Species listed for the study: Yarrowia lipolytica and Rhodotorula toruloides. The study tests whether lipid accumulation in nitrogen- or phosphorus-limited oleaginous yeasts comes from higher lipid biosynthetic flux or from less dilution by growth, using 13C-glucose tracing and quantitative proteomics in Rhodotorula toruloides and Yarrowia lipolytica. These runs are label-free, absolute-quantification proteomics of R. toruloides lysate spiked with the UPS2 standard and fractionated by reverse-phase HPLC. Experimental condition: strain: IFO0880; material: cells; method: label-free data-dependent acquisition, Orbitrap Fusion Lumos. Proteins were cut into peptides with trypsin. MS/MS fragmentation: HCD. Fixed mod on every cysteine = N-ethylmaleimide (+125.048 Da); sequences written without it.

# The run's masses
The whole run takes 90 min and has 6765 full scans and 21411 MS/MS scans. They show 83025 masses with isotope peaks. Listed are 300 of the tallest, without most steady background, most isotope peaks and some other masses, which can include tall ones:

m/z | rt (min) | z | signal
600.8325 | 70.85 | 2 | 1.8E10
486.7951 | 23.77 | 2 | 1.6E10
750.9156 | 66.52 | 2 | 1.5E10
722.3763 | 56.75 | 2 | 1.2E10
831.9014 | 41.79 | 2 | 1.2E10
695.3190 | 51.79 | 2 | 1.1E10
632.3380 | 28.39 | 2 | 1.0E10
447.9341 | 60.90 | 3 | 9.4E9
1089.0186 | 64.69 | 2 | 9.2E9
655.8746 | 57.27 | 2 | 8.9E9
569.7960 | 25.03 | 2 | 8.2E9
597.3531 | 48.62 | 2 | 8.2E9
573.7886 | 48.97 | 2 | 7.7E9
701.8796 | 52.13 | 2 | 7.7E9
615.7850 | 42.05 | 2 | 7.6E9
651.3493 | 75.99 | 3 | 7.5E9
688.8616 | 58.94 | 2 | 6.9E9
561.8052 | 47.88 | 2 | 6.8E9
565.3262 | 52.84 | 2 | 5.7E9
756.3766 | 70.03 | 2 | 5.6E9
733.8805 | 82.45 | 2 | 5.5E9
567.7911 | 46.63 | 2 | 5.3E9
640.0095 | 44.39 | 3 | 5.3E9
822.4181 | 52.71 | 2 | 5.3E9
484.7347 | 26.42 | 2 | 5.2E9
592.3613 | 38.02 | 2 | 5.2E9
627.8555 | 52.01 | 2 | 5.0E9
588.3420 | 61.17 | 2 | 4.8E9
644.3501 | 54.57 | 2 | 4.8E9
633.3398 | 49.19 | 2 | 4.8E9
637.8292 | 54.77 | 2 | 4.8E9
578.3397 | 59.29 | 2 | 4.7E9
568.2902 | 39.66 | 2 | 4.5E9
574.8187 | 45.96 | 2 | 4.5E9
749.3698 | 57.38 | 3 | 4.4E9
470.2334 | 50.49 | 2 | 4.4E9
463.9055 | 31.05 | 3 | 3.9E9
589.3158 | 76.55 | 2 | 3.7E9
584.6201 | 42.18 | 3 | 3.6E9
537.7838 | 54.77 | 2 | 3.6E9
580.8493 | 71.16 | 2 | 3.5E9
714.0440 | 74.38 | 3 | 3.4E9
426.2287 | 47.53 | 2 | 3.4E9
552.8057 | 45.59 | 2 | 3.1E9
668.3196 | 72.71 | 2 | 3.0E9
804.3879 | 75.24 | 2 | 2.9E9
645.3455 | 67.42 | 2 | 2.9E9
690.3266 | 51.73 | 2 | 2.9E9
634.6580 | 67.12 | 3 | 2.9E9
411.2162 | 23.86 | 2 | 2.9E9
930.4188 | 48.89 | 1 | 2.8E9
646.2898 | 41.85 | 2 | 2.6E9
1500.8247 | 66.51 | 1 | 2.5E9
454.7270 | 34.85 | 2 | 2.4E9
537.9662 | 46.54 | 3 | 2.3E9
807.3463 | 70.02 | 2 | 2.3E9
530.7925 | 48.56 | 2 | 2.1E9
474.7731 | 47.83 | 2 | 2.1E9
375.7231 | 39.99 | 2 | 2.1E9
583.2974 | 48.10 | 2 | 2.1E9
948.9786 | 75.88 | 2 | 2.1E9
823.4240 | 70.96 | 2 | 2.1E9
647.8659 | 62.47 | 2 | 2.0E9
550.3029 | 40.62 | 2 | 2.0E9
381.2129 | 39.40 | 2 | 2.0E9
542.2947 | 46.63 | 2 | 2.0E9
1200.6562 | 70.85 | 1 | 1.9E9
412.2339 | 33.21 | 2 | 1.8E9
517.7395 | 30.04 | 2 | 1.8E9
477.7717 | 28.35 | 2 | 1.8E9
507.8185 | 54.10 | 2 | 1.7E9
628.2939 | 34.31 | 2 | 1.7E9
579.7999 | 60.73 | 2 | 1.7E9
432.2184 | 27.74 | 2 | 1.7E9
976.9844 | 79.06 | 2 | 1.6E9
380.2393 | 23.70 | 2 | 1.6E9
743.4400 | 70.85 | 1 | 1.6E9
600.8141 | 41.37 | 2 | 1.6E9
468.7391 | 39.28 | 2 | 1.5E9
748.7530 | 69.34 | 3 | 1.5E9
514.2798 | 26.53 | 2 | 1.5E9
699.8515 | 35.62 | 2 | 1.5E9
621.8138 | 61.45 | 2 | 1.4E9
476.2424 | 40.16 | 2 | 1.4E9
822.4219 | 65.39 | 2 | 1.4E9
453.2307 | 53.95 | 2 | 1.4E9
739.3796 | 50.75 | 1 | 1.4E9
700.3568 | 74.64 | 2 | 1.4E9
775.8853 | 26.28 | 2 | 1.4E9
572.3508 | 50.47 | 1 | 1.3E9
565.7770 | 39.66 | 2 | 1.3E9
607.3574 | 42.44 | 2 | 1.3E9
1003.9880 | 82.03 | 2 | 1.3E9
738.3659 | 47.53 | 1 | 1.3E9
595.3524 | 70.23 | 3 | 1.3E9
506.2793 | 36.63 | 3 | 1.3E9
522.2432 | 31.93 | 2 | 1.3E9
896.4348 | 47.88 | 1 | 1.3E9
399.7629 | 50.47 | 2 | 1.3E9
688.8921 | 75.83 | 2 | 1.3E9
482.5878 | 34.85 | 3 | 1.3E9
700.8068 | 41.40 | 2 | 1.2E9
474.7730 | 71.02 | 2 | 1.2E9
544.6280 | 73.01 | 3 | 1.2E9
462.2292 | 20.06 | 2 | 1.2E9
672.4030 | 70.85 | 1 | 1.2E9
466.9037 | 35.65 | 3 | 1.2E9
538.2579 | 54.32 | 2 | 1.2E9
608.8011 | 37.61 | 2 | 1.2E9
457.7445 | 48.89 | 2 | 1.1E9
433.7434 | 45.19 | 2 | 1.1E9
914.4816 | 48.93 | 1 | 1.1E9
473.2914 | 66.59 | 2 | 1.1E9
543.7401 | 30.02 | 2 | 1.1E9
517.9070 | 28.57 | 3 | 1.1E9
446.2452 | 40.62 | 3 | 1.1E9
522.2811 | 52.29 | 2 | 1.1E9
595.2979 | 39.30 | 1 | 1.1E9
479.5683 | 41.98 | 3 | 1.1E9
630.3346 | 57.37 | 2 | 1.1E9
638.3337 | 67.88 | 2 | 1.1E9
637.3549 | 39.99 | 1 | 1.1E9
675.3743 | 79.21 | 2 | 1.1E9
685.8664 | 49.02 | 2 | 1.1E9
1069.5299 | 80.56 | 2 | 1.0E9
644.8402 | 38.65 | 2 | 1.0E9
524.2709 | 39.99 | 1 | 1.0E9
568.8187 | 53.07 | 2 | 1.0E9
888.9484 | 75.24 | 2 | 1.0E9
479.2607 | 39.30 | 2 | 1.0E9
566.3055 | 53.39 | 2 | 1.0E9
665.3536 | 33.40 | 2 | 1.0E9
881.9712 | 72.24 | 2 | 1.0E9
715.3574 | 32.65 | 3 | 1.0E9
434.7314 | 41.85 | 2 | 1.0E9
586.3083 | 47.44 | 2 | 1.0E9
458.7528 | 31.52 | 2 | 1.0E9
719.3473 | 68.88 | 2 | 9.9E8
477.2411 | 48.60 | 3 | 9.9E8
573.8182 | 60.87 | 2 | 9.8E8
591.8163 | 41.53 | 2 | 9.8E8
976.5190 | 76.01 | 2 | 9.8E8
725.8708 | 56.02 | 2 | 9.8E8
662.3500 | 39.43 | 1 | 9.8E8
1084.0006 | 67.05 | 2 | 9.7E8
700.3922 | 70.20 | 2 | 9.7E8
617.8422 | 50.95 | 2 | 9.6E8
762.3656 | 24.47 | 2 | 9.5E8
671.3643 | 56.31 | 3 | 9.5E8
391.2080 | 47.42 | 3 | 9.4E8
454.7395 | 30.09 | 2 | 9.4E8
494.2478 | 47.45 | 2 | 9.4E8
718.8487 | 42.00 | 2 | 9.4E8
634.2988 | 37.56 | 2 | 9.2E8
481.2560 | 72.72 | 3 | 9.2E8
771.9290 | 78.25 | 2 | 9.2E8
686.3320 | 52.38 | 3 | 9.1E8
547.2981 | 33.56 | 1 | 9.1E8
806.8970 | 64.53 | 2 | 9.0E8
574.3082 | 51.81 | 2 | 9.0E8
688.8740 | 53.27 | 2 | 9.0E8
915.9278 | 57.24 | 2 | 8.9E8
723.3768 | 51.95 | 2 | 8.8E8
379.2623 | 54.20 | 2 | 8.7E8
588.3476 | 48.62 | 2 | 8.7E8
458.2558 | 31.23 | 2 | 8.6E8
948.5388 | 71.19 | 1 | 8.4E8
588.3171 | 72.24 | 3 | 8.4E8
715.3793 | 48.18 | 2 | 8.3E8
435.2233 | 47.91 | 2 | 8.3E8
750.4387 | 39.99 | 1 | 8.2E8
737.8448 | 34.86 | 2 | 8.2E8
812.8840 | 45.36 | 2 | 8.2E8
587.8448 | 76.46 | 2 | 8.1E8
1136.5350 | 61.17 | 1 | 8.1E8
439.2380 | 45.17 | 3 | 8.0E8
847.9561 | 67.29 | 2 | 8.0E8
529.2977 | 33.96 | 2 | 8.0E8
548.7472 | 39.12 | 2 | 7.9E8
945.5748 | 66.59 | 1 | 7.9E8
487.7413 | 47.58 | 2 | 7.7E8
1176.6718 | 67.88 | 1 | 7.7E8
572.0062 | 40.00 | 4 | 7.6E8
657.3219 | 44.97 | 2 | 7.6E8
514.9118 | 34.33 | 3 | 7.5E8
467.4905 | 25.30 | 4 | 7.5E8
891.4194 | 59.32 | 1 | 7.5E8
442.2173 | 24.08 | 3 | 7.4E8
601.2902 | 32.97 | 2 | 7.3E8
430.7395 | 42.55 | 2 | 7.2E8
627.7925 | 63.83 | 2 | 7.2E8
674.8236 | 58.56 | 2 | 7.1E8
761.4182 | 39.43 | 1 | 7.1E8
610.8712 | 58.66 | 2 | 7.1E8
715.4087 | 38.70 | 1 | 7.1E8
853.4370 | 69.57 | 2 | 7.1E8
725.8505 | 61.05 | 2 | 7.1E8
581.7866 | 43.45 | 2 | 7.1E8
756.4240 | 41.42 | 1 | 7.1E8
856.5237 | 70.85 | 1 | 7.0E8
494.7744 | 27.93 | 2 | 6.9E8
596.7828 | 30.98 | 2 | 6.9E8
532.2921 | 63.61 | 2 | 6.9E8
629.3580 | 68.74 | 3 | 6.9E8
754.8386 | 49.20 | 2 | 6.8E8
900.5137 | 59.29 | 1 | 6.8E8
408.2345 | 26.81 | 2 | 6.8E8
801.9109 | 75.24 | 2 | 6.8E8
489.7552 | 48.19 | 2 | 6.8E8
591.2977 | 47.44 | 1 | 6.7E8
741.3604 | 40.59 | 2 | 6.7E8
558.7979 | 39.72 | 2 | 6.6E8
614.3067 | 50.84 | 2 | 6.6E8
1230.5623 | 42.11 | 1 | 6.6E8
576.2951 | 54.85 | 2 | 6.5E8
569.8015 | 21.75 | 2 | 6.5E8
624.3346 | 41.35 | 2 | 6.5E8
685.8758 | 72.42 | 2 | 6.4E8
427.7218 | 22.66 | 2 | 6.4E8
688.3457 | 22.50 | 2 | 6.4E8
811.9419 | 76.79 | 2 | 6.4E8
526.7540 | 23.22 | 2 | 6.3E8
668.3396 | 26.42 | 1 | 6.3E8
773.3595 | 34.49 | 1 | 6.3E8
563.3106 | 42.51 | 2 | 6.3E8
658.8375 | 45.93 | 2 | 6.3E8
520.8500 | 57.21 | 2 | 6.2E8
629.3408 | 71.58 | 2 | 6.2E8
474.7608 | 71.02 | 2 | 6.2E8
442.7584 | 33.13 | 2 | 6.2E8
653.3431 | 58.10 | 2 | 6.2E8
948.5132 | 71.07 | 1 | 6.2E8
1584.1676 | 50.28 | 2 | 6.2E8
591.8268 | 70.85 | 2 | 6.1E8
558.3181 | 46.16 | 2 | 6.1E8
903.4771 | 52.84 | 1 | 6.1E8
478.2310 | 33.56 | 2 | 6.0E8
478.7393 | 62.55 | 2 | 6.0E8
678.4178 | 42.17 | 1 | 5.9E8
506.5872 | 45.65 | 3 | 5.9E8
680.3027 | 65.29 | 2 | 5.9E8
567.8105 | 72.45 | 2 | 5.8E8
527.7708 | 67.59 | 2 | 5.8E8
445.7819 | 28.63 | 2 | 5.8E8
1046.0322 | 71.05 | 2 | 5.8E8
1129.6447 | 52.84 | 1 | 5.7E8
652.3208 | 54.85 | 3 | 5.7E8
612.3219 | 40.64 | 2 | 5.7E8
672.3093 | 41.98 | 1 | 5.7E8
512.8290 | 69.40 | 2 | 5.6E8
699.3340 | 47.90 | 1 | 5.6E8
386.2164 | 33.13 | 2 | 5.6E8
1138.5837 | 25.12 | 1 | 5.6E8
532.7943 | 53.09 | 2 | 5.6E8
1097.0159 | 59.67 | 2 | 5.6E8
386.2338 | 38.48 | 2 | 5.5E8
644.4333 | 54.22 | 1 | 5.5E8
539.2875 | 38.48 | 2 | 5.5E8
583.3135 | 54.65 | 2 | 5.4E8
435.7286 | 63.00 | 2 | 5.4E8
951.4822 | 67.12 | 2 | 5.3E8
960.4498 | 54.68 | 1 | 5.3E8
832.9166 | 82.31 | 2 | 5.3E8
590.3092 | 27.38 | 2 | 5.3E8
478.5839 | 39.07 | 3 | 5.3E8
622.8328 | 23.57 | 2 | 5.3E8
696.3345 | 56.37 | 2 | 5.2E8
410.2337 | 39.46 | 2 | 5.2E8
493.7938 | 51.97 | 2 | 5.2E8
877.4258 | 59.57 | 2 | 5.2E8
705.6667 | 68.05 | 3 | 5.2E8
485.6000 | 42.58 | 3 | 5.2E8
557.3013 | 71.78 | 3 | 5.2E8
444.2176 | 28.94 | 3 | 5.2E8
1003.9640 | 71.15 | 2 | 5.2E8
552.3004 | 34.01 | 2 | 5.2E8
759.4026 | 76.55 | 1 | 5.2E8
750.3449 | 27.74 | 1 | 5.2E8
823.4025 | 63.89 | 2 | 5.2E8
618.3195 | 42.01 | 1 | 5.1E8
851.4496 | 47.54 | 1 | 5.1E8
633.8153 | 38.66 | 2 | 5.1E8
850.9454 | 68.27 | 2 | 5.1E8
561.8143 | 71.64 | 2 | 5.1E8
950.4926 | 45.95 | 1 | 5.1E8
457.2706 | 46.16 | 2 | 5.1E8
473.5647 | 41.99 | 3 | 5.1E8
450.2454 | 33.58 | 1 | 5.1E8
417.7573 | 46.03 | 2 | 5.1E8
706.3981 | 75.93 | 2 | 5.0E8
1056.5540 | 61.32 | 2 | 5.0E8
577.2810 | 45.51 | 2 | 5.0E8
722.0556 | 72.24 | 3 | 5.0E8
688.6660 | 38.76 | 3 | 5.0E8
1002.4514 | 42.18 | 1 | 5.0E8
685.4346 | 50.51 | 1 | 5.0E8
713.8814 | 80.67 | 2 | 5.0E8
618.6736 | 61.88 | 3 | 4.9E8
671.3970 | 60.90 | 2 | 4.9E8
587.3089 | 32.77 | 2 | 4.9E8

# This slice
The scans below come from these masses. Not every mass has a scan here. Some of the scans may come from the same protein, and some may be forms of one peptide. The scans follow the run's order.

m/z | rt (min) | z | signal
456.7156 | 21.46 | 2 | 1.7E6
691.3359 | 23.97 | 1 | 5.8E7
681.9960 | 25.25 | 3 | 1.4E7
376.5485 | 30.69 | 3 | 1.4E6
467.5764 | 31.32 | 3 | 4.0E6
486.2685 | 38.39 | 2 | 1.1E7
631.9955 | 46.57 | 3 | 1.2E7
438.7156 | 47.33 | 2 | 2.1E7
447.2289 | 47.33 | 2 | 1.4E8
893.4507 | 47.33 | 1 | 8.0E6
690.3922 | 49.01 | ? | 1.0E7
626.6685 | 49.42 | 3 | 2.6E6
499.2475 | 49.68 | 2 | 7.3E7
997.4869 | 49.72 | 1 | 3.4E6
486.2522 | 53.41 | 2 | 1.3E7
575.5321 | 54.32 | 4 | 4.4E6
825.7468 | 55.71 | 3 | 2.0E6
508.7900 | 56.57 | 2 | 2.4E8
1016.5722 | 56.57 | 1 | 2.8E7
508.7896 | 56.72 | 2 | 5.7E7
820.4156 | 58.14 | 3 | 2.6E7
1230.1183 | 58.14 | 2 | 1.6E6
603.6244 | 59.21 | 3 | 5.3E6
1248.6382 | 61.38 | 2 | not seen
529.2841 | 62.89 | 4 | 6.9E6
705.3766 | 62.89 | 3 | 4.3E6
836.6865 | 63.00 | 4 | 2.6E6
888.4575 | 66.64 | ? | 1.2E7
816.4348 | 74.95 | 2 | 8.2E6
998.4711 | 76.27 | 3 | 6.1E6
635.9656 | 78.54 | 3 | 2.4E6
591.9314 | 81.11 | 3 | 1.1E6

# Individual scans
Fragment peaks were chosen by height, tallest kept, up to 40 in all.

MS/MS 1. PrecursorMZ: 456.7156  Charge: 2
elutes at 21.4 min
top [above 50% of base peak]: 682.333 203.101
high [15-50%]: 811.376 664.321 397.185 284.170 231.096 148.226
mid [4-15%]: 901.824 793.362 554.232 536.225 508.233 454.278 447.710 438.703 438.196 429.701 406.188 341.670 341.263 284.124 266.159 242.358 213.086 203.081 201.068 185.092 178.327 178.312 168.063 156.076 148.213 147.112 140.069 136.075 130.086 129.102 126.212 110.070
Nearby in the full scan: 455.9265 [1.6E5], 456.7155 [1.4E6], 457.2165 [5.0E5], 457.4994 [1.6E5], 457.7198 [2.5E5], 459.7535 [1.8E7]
Best candidate: TECGLHK
Conf.: 80%
Lower-ranked matches: something else, probability 20%
Assignments: [(147.11, "y1"), (284.17, "y2"), (454.28, "y4"), (682.33, "y5"), (341.67, "y5++"), (811.38, "y6"), (406.19, "y6++"), (231.10, "b2"), (129.10, "y1-H2O"), (130.09, "y1-NH3"), (266.16, "y2-H2O"), (793.36, "y6-H2O"), (397.19, "y6-H2O++"), (213.09, "b2-H2O"), (203.10, "a2"), (447.71, "prec-H2O++"), (536.23, "internal-CGLH"), (110.07, "imm(H)")]

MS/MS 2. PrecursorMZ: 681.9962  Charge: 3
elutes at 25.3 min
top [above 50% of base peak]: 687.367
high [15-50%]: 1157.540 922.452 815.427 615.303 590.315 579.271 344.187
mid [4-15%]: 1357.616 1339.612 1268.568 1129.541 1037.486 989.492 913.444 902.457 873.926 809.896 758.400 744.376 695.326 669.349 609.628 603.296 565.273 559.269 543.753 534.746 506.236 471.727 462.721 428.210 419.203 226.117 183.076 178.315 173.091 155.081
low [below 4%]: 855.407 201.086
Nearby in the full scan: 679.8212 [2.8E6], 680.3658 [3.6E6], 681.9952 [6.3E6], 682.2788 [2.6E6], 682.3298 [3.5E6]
Best candidate: EAPQMRPSASSSGAPPTTSGK
Conf.: 99%
Lower-ranked matches: none close
Assignments: [(590.32, "y6"), (687.37, "y7"), (344.19, "y7++"), (758.40, "y8"), (815.43, "y9"), (902.46, "y10"), (989.49, "y11"), (744.38, "y16++"), (809.90, "y17++"), (873.93, "y18++"), (922.45, "y19++"), (615.30, "y19+++"), (201.09, "b2"), (1357.62, "b14"), (1129.54, "y13-H2O"), (565.27, "y13-H2O++"), (913.44, "y19-H2O++"), (183.08, "b2-H2O"), (695.33, "b6-H2O"), (1037.49, "b10-H2O"), (1268.57, "b13-H2O"), (1339.61, "b14-H2O"), (173.09, "a2"), (226.12, "internal-PQ")]

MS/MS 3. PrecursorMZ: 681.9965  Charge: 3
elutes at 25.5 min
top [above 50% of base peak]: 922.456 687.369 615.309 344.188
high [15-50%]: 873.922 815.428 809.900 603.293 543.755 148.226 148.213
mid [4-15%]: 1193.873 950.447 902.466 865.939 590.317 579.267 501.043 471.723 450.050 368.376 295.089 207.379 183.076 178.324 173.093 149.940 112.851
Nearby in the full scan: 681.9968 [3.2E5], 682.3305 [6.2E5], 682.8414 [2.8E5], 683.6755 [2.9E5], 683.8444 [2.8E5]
Same precursor as scan 2 and at about the same time. Recurring here: scan 2's y7, y7++, y9, y10, y17++, y18++, y19++ and y19+++.
Best candidate: EAPQMRPSASSSGAPPTTSGK
Conf.: 90%
Lower-ranked matches: none close
Assignments: [(590.32, "y6"), (687.37, "y7"), (344.19, "y7++"), (815.43, "y9"), (902.47, "y10"), (809.90, "y17++"), (873.92, "y18++"), (922.46, "y19++"), (615.31, "y19+++"), (183.08, "b2-H2O"), (950.45, "b9-H2O"), (173.09, "a2")]

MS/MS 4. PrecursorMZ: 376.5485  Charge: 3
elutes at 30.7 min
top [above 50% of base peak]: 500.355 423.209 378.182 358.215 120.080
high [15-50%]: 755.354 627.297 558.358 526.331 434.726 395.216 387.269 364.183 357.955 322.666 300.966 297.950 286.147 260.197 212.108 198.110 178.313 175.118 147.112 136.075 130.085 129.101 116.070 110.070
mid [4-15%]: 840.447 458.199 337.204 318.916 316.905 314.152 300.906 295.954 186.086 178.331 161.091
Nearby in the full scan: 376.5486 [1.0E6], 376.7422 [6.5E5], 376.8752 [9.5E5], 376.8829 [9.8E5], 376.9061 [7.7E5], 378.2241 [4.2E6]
Best candidate: REHFGQLLK
Conf.: 99%
Lower-ranked matches: none close
Assignments: [(147.11, "y1"), (260.20, "y2"), (558.36, "y5"), (286.15, "b2"), (423.21, "b3"), (212.11, "b3++"), (627.30, "b5"), (314.15, "b5++"), (755.35, "b6"), (378.18, "b6++"), (434.73, "b7++"), (129.10, "y1-H2O"), (130.09, "y1-NH3"), (395.22, "a3"), (186.09, "internal-GQ"), (110.07, "imm(H)"), (120.08, "imm(F)")]

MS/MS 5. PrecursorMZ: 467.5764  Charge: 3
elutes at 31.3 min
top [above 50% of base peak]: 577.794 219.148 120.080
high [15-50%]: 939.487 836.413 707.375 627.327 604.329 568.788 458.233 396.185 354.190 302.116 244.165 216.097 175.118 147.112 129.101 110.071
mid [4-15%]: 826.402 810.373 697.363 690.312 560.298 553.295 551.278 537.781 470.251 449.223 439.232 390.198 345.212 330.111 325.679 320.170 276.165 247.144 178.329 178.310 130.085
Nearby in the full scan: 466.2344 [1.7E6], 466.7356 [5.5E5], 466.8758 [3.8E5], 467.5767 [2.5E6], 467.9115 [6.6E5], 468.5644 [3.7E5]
Best candidate: FVSQLEHTNPTK
Conf.: 99%
Lower-ranked matches: none close
Assignments: [(147.11, "y1"), (345.21, "y3"), (560.30, "y5"), (697.36, "y6"), (826.40, "y7"), (939.49, "y8"), (470.25, "y8++"), (577.79, "y10++"), (627.33, "y11++"), (247.14, "b2"), (129.10, "y1-H2O"), (130.09, "y1-NH3"), (568.79, "y10-H2O++"), (219.15, "a2"), (216.10, "internal-SQ"), (110.07, "imm(H)"), (120.08, "imm(F)")]

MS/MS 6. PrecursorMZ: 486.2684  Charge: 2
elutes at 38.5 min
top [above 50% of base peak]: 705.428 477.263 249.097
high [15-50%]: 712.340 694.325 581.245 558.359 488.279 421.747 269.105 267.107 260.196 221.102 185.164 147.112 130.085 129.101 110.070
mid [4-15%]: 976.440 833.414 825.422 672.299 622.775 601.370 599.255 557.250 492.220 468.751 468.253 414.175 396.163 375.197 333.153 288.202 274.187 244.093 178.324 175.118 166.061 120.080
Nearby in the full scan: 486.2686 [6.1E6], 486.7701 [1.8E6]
Against scan 4, this peptide measures about 156.10 Da lighter. Shared peaks include scan 4's y1, y2 and y5. Moved by the same mass: scan 4's b3 to 267.11 (b2 here), b6 to 599.26 (b5 here).
Best candidate: EHFGQLLK
Conf.: 99%
Lower-ranked matches: none close
Assignments: [(147.11, "y1"), (260.20, "y2"), (558.36, "y5"), (705.43, "y6"), (421.75, "y7++"), (267.11, "b2"), (414.18, "b3"), (599.26, "b5"), (712.34, "b6"), (825.42, "b7"), (129.10, "y1-H2O"), (130.09, "y1-NH3"), (249.10, "b2-H2O"), (396.16, "b3-H2O"), (581.25, "b5-H2O"), (694.33, "b6-H2O"), (477.26, "prec-H2O++"), (333.15, "internal-FGQ"), (110.07, "imm(H)"), (120.08, "imm(F)")]

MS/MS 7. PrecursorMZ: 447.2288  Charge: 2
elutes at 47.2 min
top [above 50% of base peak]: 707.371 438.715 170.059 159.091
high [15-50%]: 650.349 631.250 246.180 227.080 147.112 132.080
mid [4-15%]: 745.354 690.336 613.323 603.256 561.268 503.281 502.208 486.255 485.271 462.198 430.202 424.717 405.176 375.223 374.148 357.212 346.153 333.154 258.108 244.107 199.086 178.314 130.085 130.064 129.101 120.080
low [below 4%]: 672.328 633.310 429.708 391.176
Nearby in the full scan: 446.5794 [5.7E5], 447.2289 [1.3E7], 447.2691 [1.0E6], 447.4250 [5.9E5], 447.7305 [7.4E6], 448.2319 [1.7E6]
Best candidate: WGFQEVK
Conf.: 99%
Lower-ranked matches: none close
Assignments: [(147.11, "y1"), (246.18, "y2"), (375.22, "y3"), (503.28, "y4"), (650.35, "y5"), (707.37, "y6"), (244.11, "b2"), (391.18, "b3"), (129.10, "y1-H2O"), (130.09, "y1-NH3"), (357.21, "y3-H2O"), (485.27, "y4-H2O"), (486.26, "y4-NH3"), (502.21, "b4-NH3"), (631.25, "b5-NH3"), (438.72, "prec-NH3++"), (258.11, "internal-QE"), (333.15, "internal-GFQ"), (405.18, "internal-FQE"), (462.20, "internal-GFQE"), (120.08, "imm(F)"), (159.09, "imm(W)")]

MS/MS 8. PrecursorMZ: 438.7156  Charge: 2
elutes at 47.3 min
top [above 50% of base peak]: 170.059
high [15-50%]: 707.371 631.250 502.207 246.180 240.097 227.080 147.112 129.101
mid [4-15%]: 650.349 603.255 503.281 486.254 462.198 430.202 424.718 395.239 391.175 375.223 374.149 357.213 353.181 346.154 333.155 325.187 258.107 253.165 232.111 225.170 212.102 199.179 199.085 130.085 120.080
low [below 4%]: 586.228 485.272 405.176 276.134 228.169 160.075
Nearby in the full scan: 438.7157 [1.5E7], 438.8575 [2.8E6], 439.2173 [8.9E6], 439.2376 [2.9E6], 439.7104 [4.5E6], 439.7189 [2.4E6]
Best candidate: none found

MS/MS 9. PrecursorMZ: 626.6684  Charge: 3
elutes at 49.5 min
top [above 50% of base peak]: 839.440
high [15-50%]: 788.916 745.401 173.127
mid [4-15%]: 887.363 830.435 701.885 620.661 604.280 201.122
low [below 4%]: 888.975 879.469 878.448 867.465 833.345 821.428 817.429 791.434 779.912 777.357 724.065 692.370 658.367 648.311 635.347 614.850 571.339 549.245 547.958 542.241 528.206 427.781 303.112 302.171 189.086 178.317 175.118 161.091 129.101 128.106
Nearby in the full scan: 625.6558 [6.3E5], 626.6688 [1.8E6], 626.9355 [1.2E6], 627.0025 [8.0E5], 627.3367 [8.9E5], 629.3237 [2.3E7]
Best candidate: TVTSSSSSTGEISLPLRR
Conf.: 99%
Lower-ranked matches: none close
Assignments: [(175.12, "y1"), (427.78, "y7++"), (571.34, "y10++"), (614.85, "y11++"), (658.37, "y12++"), (701.89, "y13++"), (745.40, "y14++"), (788.92, "y15++"), (839.44, "y16++"), (888.98, "y17++"), (201.12, "b2"), (302.17, "b3"), (779.91, "y15-H2O++"), (830.44, "y16-H2O++"), (173.13, "a2"), (620.66, "prec-H2O+++"), (161.09, "internal-TS-CO"), (189.09, "internal-TS")]

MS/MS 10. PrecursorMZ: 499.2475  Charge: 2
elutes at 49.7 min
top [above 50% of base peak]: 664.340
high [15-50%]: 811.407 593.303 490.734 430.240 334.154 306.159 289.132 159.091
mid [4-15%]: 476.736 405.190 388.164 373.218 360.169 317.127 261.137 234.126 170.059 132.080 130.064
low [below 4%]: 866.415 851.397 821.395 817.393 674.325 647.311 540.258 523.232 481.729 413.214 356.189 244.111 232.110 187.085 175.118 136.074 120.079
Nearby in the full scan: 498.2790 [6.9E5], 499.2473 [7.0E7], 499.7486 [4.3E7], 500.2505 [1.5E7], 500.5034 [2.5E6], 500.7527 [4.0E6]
Best candidate: WFAYGPTR
Conf.: 99%
Lower-ranked matches: none close
Assignments: [(175.12, "y1"), (373.22, "y3"), (430.24, "y4"), (593.30, "y5"), (664.34, "y6"), (811.41, "y7"), (334.15, "b2"), (405.19, "b3"), (356.19, "y3-NH3"), (413.21, "y4-NH3"), (647.31, "y6-NH3"), (306.16, "a2"), (490.73, "prec-NH3++"), (120.08, "imm(F)"), (136.07, "imm(Y)"), (159.09, "imm(W)")]

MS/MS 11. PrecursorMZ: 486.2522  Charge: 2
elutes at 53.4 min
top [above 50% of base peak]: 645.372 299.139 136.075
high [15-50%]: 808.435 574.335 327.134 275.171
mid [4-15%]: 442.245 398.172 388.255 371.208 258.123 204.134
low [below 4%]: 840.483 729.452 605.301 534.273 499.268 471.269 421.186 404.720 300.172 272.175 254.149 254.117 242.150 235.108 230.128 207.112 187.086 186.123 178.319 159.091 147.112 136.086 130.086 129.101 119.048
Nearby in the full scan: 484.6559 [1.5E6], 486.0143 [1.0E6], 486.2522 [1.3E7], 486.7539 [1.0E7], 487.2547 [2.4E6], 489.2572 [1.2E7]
Best candidate: YYAWLAGK
Conf.: 99%
Lower-ranked matches: none close
Assignments: [(147.11, "y1"), (204.13, "y2"), (275.17, "y3"), (388.26, "y4"), (574.34, "y5"), (645.37, "y6"), (808.44, "y7"), (404.72, "y7++"), (327.13, "b2"), (398.17, "b3"), (129.10, "y1-H2O"), (130.09, "y1-NH3"), (186.12, "y2-H2O"), (299.14, "a2"), (207.11, "internal-YA-CO"), (230.13, "internal-AW-CO"), (235.11, "internal-YA"), (242.15, "internal-LAG"), (258.12, "internal-AW"), (272.18, "internal-WL-CO"), (300.17, "internal-WL"), (371.21, "internal-AWL"), (421.19, "internal-YAW"), (442.25, "internal-AWLA"), (534.27, "internal-YAWL"), (136.08, "imm(Y)"), (159.09, "imm(W)")]

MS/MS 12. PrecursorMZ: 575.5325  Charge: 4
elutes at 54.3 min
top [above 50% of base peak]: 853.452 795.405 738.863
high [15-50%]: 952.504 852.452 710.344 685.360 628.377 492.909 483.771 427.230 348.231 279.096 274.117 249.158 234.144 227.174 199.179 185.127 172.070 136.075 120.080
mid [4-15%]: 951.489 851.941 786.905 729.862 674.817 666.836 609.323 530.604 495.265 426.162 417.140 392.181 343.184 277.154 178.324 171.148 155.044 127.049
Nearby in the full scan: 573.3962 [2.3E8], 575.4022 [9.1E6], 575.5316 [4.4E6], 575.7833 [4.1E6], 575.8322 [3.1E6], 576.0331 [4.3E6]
Best candidate: GNFDYLLGSDIDHSHPEVRK
Conf.: 99%
Lower-ranked matches: none close
Assignments: [(628.38, "y5"), (852.45, "y7"), (495.27, "y8++"), (609.32, "y10++"), (666.84, "y11++"), (710.34, "y12++"), (738.86, "y13++"), (492.91, "y13+++"), (795.41, "y14++"), (530.60, "y14+++"), (851.94, "y15++"), (172.07, "b2"), (729.86, "y13-H2O++"), (786.91, "y14-NH3++"), (155.04, "b2-NH3"), (417.14, "b4-NH3"), (199.18, "internal-LL-CO"), (227.17, "internal-LL"), (249.16, "internal-YL-CO"), (277.15, "internal-YL"), (279.10, "internal-DY"), (392.18, "internal-DYL"), (426.16, "internal-FDY"), (120.08, "imm(F)"), (136.08, "imm(Y)")]

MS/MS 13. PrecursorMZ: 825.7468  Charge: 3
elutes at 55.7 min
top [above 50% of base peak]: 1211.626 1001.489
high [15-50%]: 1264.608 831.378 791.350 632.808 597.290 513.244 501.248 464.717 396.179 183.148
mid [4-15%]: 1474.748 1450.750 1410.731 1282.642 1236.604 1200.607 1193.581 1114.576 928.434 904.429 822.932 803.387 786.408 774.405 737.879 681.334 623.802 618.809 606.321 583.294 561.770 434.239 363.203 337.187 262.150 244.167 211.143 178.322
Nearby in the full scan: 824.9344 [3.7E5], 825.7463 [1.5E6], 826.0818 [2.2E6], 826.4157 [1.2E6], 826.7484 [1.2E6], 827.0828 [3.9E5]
Best candidate: TM(ox)SRPGNAPPPAAPLPLPTTDDSR
Conf.: 90%
Lower-ranked matches: none close
Assignments: [(262.15, "y2"), (791.35, "y7"), (396.18, "y7++"), (904.43, "y8"), (1001.49, "y9"), (501.25, "y9++"), (1114.58, "y10"), (1211.63, "y11"), (606.32, "y11++"), (1450.75, "y14"), (774.41, "y15++"), (822.93, "y16++"), (831.38, "b8"), (928.43, "b9"), (464.72, "b9++"), (513.24, "b10++"), (561.77, "b11++"), (1193.58, "b12"), (597.29, "b12++"), (1264.61, "b13"), (632.81, "b13++"), (681.33, "b14++"), (1474.75, "b15"), (737.88, "b15++"), (786.41, "b16++"), (1200.61, "b13-CH4SO"), (623.80, "b13-H2O++"), (803.39, "a8"), (183.15, "internal-PL-CO"), (211.14, "internal-PL"), (337.19, "internal-PPAA"), (363.20, "internal-APPP"), (434.24, "internal-PPPAA")]

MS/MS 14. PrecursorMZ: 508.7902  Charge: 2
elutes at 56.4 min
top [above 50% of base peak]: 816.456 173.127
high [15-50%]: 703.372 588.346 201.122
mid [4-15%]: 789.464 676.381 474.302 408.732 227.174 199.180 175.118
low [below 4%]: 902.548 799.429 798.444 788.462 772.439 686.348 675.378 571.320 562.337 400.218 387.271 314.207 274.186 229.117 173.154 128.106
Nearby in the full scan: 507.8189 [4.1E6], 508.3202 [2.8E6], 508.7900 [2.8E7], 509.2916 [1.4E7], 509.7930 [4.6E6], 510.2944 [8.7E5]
Best candidate: SILDNSLVR
Conf.: 99%
Lower-ranked matches: none close
Assignments: [(175.12, "y1"), (274.19, "y2"), (387.27, "y3"), (474.30, "y4"), (588.35, "y5"), (703.37, "y6"), (816.46, "y7"), (408.73, "y7++"), (201.12, "b2"), (314.21, "b3"), (571.32, "y5-NH3"), (686.35, "y6-NH3"), (798.44, "y7-H2O"), (799.43, "y7-NH3"), (400.22, "y7-NH3++"), (173.13, "a2"), (199.18, "internal-IL-CO"), (227.17, "internal-IL"), (229.12, "internal-LD")]

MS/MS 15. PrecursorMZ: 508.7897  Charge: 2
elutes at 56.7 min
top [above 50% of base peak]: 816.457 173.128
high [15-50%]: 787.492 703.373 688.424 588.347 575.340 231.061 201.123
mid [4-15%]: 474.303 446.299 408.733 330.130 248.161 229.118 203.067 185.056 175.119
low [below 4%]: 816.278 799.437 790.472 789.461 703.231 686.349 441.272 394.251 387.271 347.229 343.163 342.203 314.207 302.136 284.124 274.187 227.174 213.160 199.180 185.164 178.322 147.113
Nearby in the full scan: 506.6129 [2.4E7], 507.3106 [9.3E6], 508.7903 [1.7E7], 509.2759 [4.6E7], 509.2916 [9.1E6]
The same precursor as scan 14 and at about the same time. The peaks in common include that scan's y1, y2, y3, y4, y5, y6, y7 and y7++.
Best candidate: SILDNSLVR
Conf.: 99%
Lower-ranked matches: none close
Assignments: [(175.12, "y1"), (274.19, "y2"), (387.27, "y3"), (474.30, "y4"), (588.35, "y5"), (703.37, "y6"), (816.46, "y7"), (408.73, "y7++"), (201.12, "b2"), (314.21, "b3"), (686.35, "y6-NH3"), (799.44, "y7-NH3"), (173.13, "a2"), (185.16, "internal-LV-CO"), (199.18, "internal-IL-CO"), (213.16, "internal-LV"), (227.17, "internal-IL"), (229.12, "internal-LD"), (342.20, "internal-ILD"), (343.16, "internal-LDN")]

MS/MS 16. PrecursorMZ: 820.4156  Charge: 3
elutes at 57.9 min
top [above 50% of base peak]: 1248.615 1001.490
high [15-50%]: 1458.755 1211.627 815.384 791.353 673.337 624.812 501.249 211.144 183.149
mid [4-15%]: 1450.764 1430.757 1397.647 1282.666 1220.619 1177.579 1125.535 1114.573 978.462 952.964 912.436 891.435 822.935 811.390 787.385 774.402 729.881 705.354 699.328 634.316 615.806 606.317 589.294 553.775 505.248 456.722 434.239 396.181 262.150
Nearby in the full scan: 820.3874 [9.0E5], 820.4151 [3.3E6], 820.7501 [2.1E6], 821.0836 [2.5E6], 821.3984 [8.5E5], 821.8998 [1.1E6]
Relative to scan 13, the neutral mass is about 15.99 Da lighter. The peaks in common include that scan's y9, y9++, y10, y11, y11++, y14, y15++ and y16++. Moved by the same mass, divided by the ion's charge: scan 13's b8 to 815.38, b9 to 912.44, b9++ to 456.72, b10++ to 505.25, b11++ to 553.78.
Best candidate: TMSRPGNAPPPAAPLPLPTTDDSR
Conf.: 90%
Lower-ranked matches: none close
Assignments: [(262.15, "y2"), (791.35, "y7"), (396.18, "y7++"), (1001.49, "y9"), (501.25, "y9++"), (1114.57, "y10"), (1211.63, "y11"), (606.32, "y11++"), (1282.67, "y12"), (1450.76, "y14"), (774.40, "y15++"), (822.94, "y16++"), (815.38, "b8"), (912.44, "b9"), (456.72, "b9++"), (505.25, "b10++"), (553.78, "b11++"), (1177.58, "b12"), (589.29, "b12++"), (1248.62, "b13"), (624.81, "b13++"), (673.34, "b14++"), (1458.76, "b15"), (729.88, "b15++"), (615.81, "b13-H2O++"), (787.39, "a8"), (1220.62, "a13"), (1430.76, "a15"), (183.15, "internal-PL-CO"), (211.14, "internal-PL"), (434.24, "internal-PPPAA")]

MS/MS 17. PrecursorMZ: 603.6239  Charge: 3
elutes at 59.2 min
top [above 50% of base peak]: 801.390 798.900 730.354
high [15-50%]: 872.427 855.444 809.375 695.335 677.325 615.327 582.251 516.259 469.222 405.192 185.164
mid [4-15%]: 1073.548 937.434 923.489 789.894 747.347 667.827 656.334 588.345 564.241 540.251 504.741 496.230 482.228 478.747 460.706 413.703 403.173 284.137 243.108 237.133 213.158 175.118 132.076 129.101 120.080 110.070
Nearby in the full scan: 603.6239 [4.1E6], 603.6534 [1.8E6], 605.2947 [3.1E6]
Best candidate: VHDETINQAADVLCR
Conf.: 99%
Lower-ranked matches: none close
Assignments: [(175.12, "y1"), (403.17, "y2"), (516.26, "y3"), (615.33, "y4"), (730.35, "y5"), (801.39, "y6"), (872.43, "y7"), (237.13, "b2"), (582.25, "b5"), (695.34, "b6"), (809.38, "b7"), (405.19, "b7++"), (937.43, "b8"), (469.22, "b8++"), (504.74, "b9++"), (564.24, "b5-H2O"), (677.33, "b6-H2O"), (460.71, "b8-NH3++"), (496.23, "b9-NH3++"), (185.16, "internal-VL-CO"), (213.16, "internal-VL"), (243.11, "internal-NQ"), (110.07, "imm(H)")]

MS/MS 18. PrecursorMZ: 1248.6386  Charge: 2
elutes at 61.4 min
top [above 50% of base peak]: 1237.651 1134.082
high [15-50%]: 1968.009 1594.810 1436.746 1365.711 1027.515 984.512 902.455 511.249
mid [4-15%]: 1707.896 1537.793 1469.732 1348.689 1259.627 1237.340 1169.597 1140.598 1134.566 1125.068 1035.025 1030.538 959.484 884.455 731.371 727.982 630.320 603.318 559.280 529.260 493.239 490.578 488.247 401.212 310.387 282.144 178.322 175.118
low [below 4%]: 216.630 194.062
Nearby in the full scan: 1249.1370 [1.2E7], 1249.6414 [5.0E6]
Best candidate: SAAPTTPYLGTAQPLPASAAAASPER
Conf.: 99%
Lower-ranked matches: none close
Assignments: [(175.12, "y1"), (401.21, "y3"), (488.25, "y4"), (559.28, "y5"), (630.32, "y6"), (1027.52, "y11"), (1140.60, "y12"), (1237.65, "y13"), (1365.71, "y14"), (1436.75, "y15"), (1537.79, "y16"), (1594.81, "y17"), (1707.90, "y18"), (1968.01, "y20"), (984.51, "y20++"), (1035.03, "y21++"), (1134.08, "y23++"), (1169.60, "y24++"), (529.26, "b6"), (902.46, "b9"), (959.48, "b10"), (1259.63, "b13"), (1348.69, "y14-NH3"), (1125.07, "y23-H2O++"), (511.25, "b6-H2O"), (884.46, "b9-H2O")]

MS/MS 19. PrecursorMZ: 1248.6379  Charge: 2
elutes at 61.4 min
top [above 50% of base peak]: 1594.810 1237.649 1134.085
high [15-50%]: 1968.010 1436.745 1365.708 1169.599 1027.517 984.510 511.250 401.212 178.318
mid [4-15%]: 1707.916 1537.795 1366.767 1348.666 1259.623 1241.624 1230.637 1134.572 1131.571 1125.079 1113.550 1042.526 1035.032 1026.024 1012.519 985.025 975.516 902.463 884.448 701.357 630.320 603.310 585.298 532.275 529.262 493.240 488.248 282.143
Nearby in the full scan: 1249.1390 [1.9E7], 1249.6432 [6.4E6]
Same precursor as scan 18 and at about the same time. Shared peaks include scan 18's y16, y17, y18, y20, y20++, y21++, y23++ and y24++.
Best candidate: SAAPTTPYLGTAQPLPASAAAASPER
Conf.: 99%
Lower-ranked matches: none close
Assignments: [(401.21, "y3"), (488.25, "y4"), (630.32, "y6"), (701.36, "y7"), (1027.52, "y11"), (1237.65, "y13"), (1365.71, "y14"), (1436.75, "y15"), (1537.80, "y16"), (1594.81, "y17"), (1707.92, "y18"), (1968.01, "y20"), (984.51, "y20++"), (1035.03, "y21++"), (1134.09, "y23++"), (1169.60, "y24++"), (529.26, "b6"), (902.46, "b9"), (1131.57, "b12"), (1259.62, "b13"), (1348.67, "y14-NH3"), (975.52, "y20-H2O++"), (1026.02, "y21-H2O++"), (1125.08, "y23-H2O++"), (511.25, "b6-H2O"), (884.45, "b9-H2O"), (1042.53, "b11-H2O"), (1113.55, "b12-H2O"), (1241.62, "b13-H2O"), (532.28, "internal-PYLGT"), (603.31, "internal-PYLGTA")]

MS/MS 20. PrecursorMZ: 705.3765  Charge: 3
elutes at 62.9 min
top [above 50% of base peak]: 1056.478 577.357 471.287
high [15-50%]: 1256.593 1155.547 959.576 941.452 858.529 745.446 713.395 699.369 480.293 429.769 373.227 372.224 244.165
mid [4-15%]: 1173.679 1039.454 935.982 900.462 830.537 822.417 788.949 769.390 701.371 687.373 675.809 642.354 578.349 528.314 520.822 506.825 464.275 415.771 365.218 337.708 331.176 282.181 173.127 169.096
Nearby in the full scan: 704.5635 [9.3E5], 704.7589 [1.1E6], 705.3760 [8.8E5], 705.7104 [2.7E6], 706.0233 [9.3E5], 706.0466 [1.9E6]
Best candidate: GRHLLPALTVDCANGVGAPK
Conf.: 99%
Lower-ranked matches: none close
Assignments: [(244.17, "y2"), (372.22, "y4"), (471.29, "y5"), (528.31, "y6"), (642.35, "y7"), (713.40, "y8"), (941.45, "y9"), (1056.48, "y10"), (1155.55, "y11"), (1256.59, "y12"), (769.39, "y15++"), (464.28, "b4"), (577.36, "b5"), (337.71, "b6++"), (745.45, "b7"), (373.23, "b7++"), (858.53, "b8"), (429.77, "b8++"), (959.58, "b9"), (480.29, "b9++"), (1173.68, "b11"), (701.37, "b12++"), (822.42, "b15++"), (900.46, "b17++"), (935.98, "b18++"), (1039.45, "y10-NH3"), (520.82, "b10-H2O++"), (830.54, "a8"), (699.37, "prec-H2O+++"), (169.10, "internal-PA"), (282.18, "internal-LPA")]

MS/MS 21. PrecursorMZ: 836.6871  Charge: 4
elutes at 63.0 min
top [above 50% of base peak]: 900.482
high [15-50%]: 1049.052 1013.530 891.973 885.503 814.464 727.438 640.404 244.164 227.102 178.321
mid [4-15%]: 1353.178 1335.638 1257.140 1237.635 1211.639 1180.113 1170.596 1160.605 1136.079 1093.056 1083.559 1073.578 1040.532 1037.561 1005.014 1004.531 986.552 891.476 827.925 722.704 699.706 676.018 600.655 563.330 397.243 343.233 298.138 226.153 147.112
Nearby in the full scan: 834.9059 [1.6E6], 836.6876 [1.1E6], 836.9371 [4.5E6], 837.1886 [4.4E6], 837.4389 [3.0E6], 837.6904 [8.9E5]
Best candidate: QILAHPFFTRPPPPAEPEASSSTASSPSIVPK
Conf.: 90%
Lower-ranked matches: none close
Assignments: [(147.11, "y1"), (244.16, "y2"), (343.23, "y3"), (640.40, "y6"), (727.44, "y7"), (814.46, "y8"), (885.50, "y9"), (986.55, "y10"), (1073.58, "y11"), (1160.61, "y12"), (563.33, "b5"), (900.48, "b16++"), (600.66, "b16+++"), (1013.53, "b18++"), (676.02, "b18+++"), (1049.05, "b19++"), (699.71, "b19+++"), (1136.08, "b21++"), (226.15, "y2-H2O"), (1037.56, "b9-H2O"), (891.48, "b16-H2O++"), (891.97, "b16-NH3++"), (1004.53, "b18-H2O++"), (1005.01, "b18-NH3++"), (1040.53, "b19-NH3++"), (1083.56, "b20-H2O++"), (1170.60, "b22-H2O++"), (1257.14, "b24-NH3++"), (227.10, "internal-EP"), (298.14, "internal-PAE"), (397.24, "internal-PSIV")]

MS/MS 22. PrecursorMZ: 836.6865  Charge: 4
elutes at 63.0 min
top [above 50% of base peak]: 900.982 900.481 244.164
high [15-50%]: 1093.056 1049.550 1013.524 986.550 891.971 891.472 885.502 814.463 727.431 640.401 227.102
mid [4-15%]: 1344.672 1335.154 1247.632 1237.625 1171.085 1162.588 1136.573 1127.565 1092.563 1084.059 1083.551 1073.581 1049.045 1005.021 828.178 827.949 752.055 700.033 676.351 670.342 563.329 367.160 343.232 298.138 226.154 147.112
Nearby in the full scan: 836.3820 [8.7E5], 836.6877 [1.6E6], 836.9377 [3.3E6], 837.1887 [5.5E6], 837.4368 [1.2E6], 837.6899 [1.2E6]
Same precursor as scan 21 and at about the same time. Shared peaks include that scan's y2, y3, y6, y7, y8, y9, y10 and y11.
Best candidate: QILAHPFFTRPPPPAEPEASSSTASSPSIVPK
Conf.: 90%
Lower-ranked matches: none close
Assignments: [(147.11, "y1"), (244.16, "y2"), (343.23, "y3"), (640.40, "y6"), (727.43, "y7"), (814.46, "y8"), (885.50, "y9"), (986.55, "y10"), (1073.58, "y11"), (1247.63, "y13"), (563.33, "b5"), (900.48, "b16++"), (1013.52, "b18++"), (1049.05, "b19++"), (1092.56, "b20++"), (226.15, "y2-H2O"), (1136.57, "y23-NH3++"), (891.47, "b16-H2O++"), (891.97, "b16-NH3++"), (1005.02, "b18-NH3++"), (1083.55, "b20-H2O++"), (1084.06, "b20-NH3++"), (1127.57, "b21-NH3++"), (1171.09, "b22-NH3++"), (227.10, "internal-EP"), (298.14, "internal-PAE"), (900.98, "b16++ isotope"), (1049.55, "b19++ isotope"), (1093.06, "b20++ isotope")]

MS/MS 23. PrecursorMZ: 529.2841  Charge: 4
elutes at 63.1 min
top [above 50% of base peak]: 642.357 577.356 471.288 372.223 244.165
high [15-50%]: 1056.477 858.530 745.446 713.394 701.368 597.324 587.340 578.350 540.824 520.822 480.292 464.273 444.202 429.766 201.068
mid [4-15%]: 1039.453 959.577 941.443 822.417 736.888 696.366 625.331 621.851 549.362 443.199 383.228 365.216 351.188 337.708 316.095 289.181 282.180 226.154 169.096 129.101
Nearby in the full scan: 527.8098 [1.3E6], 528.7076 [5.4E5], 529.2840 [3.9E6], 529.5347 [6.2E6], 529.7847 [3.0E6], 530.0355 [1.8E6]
Same neutral mass as scan 20, in a different charge state and at about the same time. Shared peaks include scan 20's b15++, y2, y4, y5, y7, y8, y9 and y10.
Best candidate: GRHLLPALTVDCANGVGAPK
Conf.: 99%
Lower-ranked matches: none close
Assignments: [(244.17, "y2"), (372.22, "y4"), (471.29, "y5"), (642.36, "y7"), (713.39, "y8"), (941.44, "y9"), (1056.48, "y10"), (351.19, "b3"), (464.27, "b4"), (577.36, "b5"), (289.18, "b5++"), (337.71, "b6++"), (745.45, "b7"), (858.53, "b8"), (429.77, "b8++"), (959.58, "b9"), (480.29, "b9++"), (587.34, "b11++"), (701.37, "b12++"), (736.89, "b13++"), (822.42, "b15++"), (129.10, "y1-H2O"), (226.15, "y2-H2O"), (625.33, "y7-NH3"), (696.37, "y8-NH3"), (1039.45, "y10-NH3"), (520.82, "b10-H2O++"), (549.36, "a5"), (169.10, "internal-PA"), (282.18, "internal-LPA"), (383.23, "internal-PALT"), (597.32, "internal-PALTVD")]

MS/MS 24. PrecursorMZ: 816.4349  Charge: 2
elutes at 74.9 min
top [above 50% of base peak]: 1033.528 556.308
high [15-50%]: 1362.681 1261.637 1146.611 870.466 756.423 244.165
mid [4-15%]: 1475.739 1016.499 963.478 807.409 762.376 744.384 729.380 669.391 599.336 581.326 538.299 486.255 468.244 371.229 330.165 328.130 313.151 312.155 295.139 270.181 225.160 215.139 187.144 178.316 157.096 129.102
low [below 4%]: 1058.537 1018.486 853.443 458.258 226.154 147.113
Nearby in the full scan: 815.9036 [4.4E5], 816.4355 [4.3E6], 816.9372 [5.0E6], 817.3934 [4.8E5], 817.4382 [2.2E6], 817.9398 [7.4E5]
Best candidate: GVLTDLYNSLPSQPK
Conf.: 99%
Lower-ranked matches: none close
Assignments: [(147.11, "y1"), (244.17, "y2"), (556.31, "y5"), (669.39, "y6"), (756.42, "y7"), (870.47, "y8"), (1033.53, "y9"), (1146.61, "y10"), (1261.64, "y11"), (1362.68, "y12"), (157.10, "b2"), (270.18, "b3"), (371.23, "b4"), (486.26, "b5"), (599.34, "b6"), (963.48, "b9"), (226.15, "y2-H2O"), (538.30, "y5-H2O"), (853.44, "y8-NH3"), (1016.50, "y9-NH3"), (729.38, "y13-H2O++"), (468.24, "b5-H2O"), (581.33, "b6-H2O"), (744.38, "b7-H2O"), (129.10, "a2"), (458.26, "a5"), (187.14, "internal-LT-CO"), (215.14, "internal-LT"), (295.14, "internal-PSQ-H2O"), (312.16, "internal-LTD-H2O"), (313.15, "internal-PSQ"), (330.17, "internal-LTD")]

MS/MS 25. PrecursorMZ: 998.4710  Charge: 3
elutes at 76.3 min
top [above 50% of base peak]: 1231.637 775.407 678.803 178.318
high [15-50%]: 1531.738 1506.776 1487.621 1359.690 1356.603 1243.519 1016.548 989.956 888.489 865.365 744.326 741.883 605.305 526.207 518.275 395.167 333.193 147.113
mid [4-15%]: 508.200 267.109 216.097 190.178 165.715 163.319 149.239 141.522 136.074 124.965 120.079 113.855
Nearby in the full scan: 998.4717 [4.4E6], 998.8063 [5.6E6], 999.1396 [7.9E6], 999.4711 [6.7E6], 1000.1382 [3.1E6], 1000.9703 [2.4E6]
Best candidate: no reliable match

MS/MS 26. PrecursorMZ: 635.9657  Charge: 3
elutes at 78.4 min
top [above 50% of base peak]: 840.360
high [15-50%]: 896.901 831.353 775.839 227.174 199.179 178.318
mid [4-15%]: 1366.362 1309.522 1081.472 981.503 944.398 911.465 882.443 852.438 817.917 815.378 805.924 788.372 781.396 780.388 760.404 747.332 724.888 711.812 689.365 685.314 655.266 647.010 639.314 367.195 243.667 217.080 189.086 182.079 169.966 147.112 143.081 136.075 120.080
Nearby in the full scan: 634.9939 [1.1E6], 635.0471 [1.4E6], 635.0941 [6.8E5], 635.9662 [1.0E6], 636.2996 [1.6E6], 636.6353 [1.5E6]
Best candidate: LLEGAICHEWFDGYK
Conf.: 50%
Lower-ranked matches: ILEGAICHEWFDGYK, probability 50%
Leucine and isoleucine cannot be told apart here.
Assignments (best match): [(147.11, "y1"), (367.20, "y3"), (815.38, "y6"), (944.40, "y7"), (1081.47, "y8"), (1309.52, "y9"), (655.27, "y9++"), (711.81, "y10++"), (747.33, "y11++"), (775.84, "y12++"), (840.36, "y13++"), (896.90, "y14++"), (227.17, "b2"), (639.31, "b10++"), (831.35, "y13-H2O++"), (199.18, "a2"), (120.08, "imm(F)"), (136.08, "imm(Y)")]

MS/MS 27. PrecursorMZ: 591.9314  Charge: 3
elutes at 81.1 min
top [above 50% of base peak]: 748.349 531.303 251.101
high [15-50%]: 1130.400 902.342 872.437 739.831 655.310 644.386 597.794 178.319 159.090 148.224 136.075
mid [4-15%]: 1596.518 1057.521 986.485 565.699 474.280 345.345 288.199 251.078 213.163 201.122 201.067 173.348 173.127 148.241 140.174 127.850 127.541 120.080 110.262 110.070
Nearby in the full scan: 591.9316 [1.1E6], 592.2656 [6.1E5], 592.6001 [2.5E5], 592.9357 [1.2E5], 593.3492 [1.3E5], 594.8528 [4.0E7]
Best candidate: DYWDHANCLGWIR
Conf.: 99%
Lower-ranked matches: none close
Assignments: [(288.20, "y2"), (474.28, "y3"), (531.30, "y4"), (644.39, "y5"), (872.44, "y6"), (986.49, "y7"), (1057.52, "y8"), (597.79, "y9++"), (655.31, "y10++"), (748.35, "y11++"), (902.34, "b7"), (1130.40, "b8"), (565.70, "b8++"), (739.83, "y11-NH3++"), (251.10, "a2"), (110.07, "imm(H)"), (136.08, "imm(Y)"), (159.09, "imm(W)")]

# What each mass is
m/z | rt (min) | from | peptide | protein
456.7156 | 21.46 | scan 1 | TECGLHK (uncertain) | Putative Phosphoadenylyl-sulfate reductase Thioredoxin (A0A0K3CRW2), if the peptide is right
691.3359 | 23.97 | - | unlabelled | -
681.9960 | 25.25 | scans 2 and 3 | EAPQMRPSASSSGAPPTTSGK | Protein kinase domain-containing protein (A0A0K3CQ70)
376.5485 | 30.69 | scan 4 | REHFGQLLK | BY PROTMAP: gi|342319478|gb|EGU11426.1| Proteophosphoglycan ppg4 [Rhodotorula glutinis ATCC 204091] (A0A0K3CN67)
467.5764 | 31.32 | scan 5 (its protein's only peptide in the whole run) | FVSQLEHTNPTK | Malate dehydrogenase (A0A371C2V5) (rests on one peptide)
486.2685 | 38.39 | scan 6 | EHFGQLLK | BY PROTMAP: gi|342319478|gb|EGU11426.1| Proteophosphoglycan ppg4 [Rhodotorula glutinis ATCC 204091] (A0A0K3CN67)
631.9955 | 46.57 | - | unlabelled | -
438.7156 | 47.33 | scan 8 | unlabelled | -
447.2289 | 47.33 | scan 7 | WGFQEVK | Putative Phosphoadenylyl-sulfate reductase Thioredoxin (A0A0K3CRW2)
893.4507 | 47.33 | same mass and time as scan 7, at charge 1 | WGFQEVK | Putative Phosphoadenylyl-sulfate reductase Thioredoxin (A0A0K3CRW2)
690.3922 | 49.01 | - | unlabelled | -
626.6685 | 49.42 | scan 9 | TVTSSSSSTGEISLPLRR | pH-response regulator protein palC (A0A0K3CRA0)
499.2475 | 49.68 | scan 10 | WFAYGPTR | Putative alpha-amylase (A0A2T0AEZ2)
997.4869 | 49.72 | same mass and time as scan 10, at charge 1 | WFAYGPTR | Putative alpha-amylase (A0A2T0AEZ2)
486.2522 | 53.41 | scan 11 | YYAWLAGK | Putative alpha-amylase (A0A2T0AEZ2)
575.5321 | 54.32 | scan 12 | GNFDYLLGSDIDHSHPEVRK | Putative alpha-amylase (A0A2T0AEZ2)
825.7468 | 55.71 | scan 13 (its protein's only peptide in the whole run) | TM(ox)SRPGNAPPPAAPLPLPTTDDSR | Muniscin C-terminal mu homology domain-domain containing protein (A0A2S9ZZ47) (rests on one peptide)
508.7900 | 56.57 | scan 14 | SILDNSLVR | Putative alpha-amylase (A0A2T0AEZ2)
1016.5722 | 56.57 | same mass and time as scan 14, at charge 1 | SILDNSLVR | Putative alpha-amylase (A0A2T0AEZ2)
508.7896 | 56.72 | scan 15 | SILDNSLVR | Putative alpha-amylase (A0A2T0AEZ2)
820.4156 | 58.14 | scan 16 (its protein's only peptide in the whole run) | TMSRPGNAPPPAAPLPLPTTDDSR | Muniscin C-terminal mu homology domain-domain containing protein (A0A2S9ZZ47) (rests on one peptide)
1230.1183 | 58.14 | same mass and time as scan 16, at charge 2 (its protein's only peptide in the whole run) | TMSRPGNAPPPAAPLPLPTTDDSR | Muniscin C-terminal mu homology domain-domain containing protein (A0A2S9ZZ47) (rests on one peptide)
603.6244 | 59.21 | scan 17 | VHDETINQAADVLCR | pH-response regulator protein palC (A0A0K3CRA0)
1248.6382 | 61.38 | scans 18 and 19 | SAAPTTPYLGTAQPLPASAAAASPER | BY PROTMAP: gi|342319478|gb|EGU11426.1| Proteophosphoglycan ppg4 [Rhodotorula glutinis ATCC 204091] (A0A0K3CN67)
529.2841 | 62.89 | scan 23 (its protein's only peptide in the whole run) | GRHLLPALTVDCANGVGAPK | Phosphoacetylglucosamine mutase (A0A2T0AD76) (rests on one peptide)
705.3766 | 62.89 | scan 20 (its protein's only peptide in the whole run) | GRHLLPALTVDCANGVGAPK | Phosphoacetylglucosamine mutase (A0A2T0AD76) (rests on one peptide)
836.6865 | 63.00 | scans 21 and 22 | QILAHPFFTRPPPPAEPEASSSTASSPSIVPK | Protein kinase domain-containing protein (A0A0K3CQ70)
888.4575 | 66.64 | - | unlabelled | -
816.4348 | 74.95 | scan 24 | GVLTDLYNSLPSQPK | BY PROTMAP: gi|342319478|gb|EGU11426.1| Proteophosphoglycan ppg4 [Rhodotorula glutinis ATCC 204091] (A0A0K3CN67)
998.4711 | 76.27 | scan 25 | unlabelled | -
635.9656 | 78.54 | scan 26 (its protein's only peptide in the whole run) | LLEGAICHEWFDGYK (I or L uncertain) | RHTO0S05e00122g1_1 (A0A061AXW1) (rests on one peptide)
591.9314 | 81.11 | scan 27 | DYWDHANCLGWIR | Putative alpha-amylase (A0A2T0AEZ2)

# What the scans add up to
- Scans 2, 3, 21 and 22: 2 peptides of Protein kinase domain-containing protein (FGENESH: predicted gene_14.36, A0A0K3CQ70). These scans cover residues 271-302 and 1838-1858 of its 2174 residues.
- Scans 4, 6, 18, 19 and 24: 4 peptides of BY PROTMAP: gi|342319478|gb|EGU11426.1| Proteophosphoglycan ppg4 [Rhodotorula glutinis ATCC 204091] (FGENESH: predicted gene_13.109, A0A0K3CN67). These scans cover residues 146-171, 185-199 and 618-626 of its 1563 residues.
- Scans 9 and 17: 2 peptides of pH-response regulator protein palC (FGENESH: predicted gene_18.40, A0A0K3CRA0). These scans cover residues 157-171 and 275-292 of its 474 residues.
- Scans 10, 11, 12, 14, 15 and 27: 5 peptides of Putative alpha-amylase (AAT19DRAFT_11993, A0A2T0AEZ2). These scans cover residues 54-61, 226-245, 342-350 and 426-446 of its 528 residues.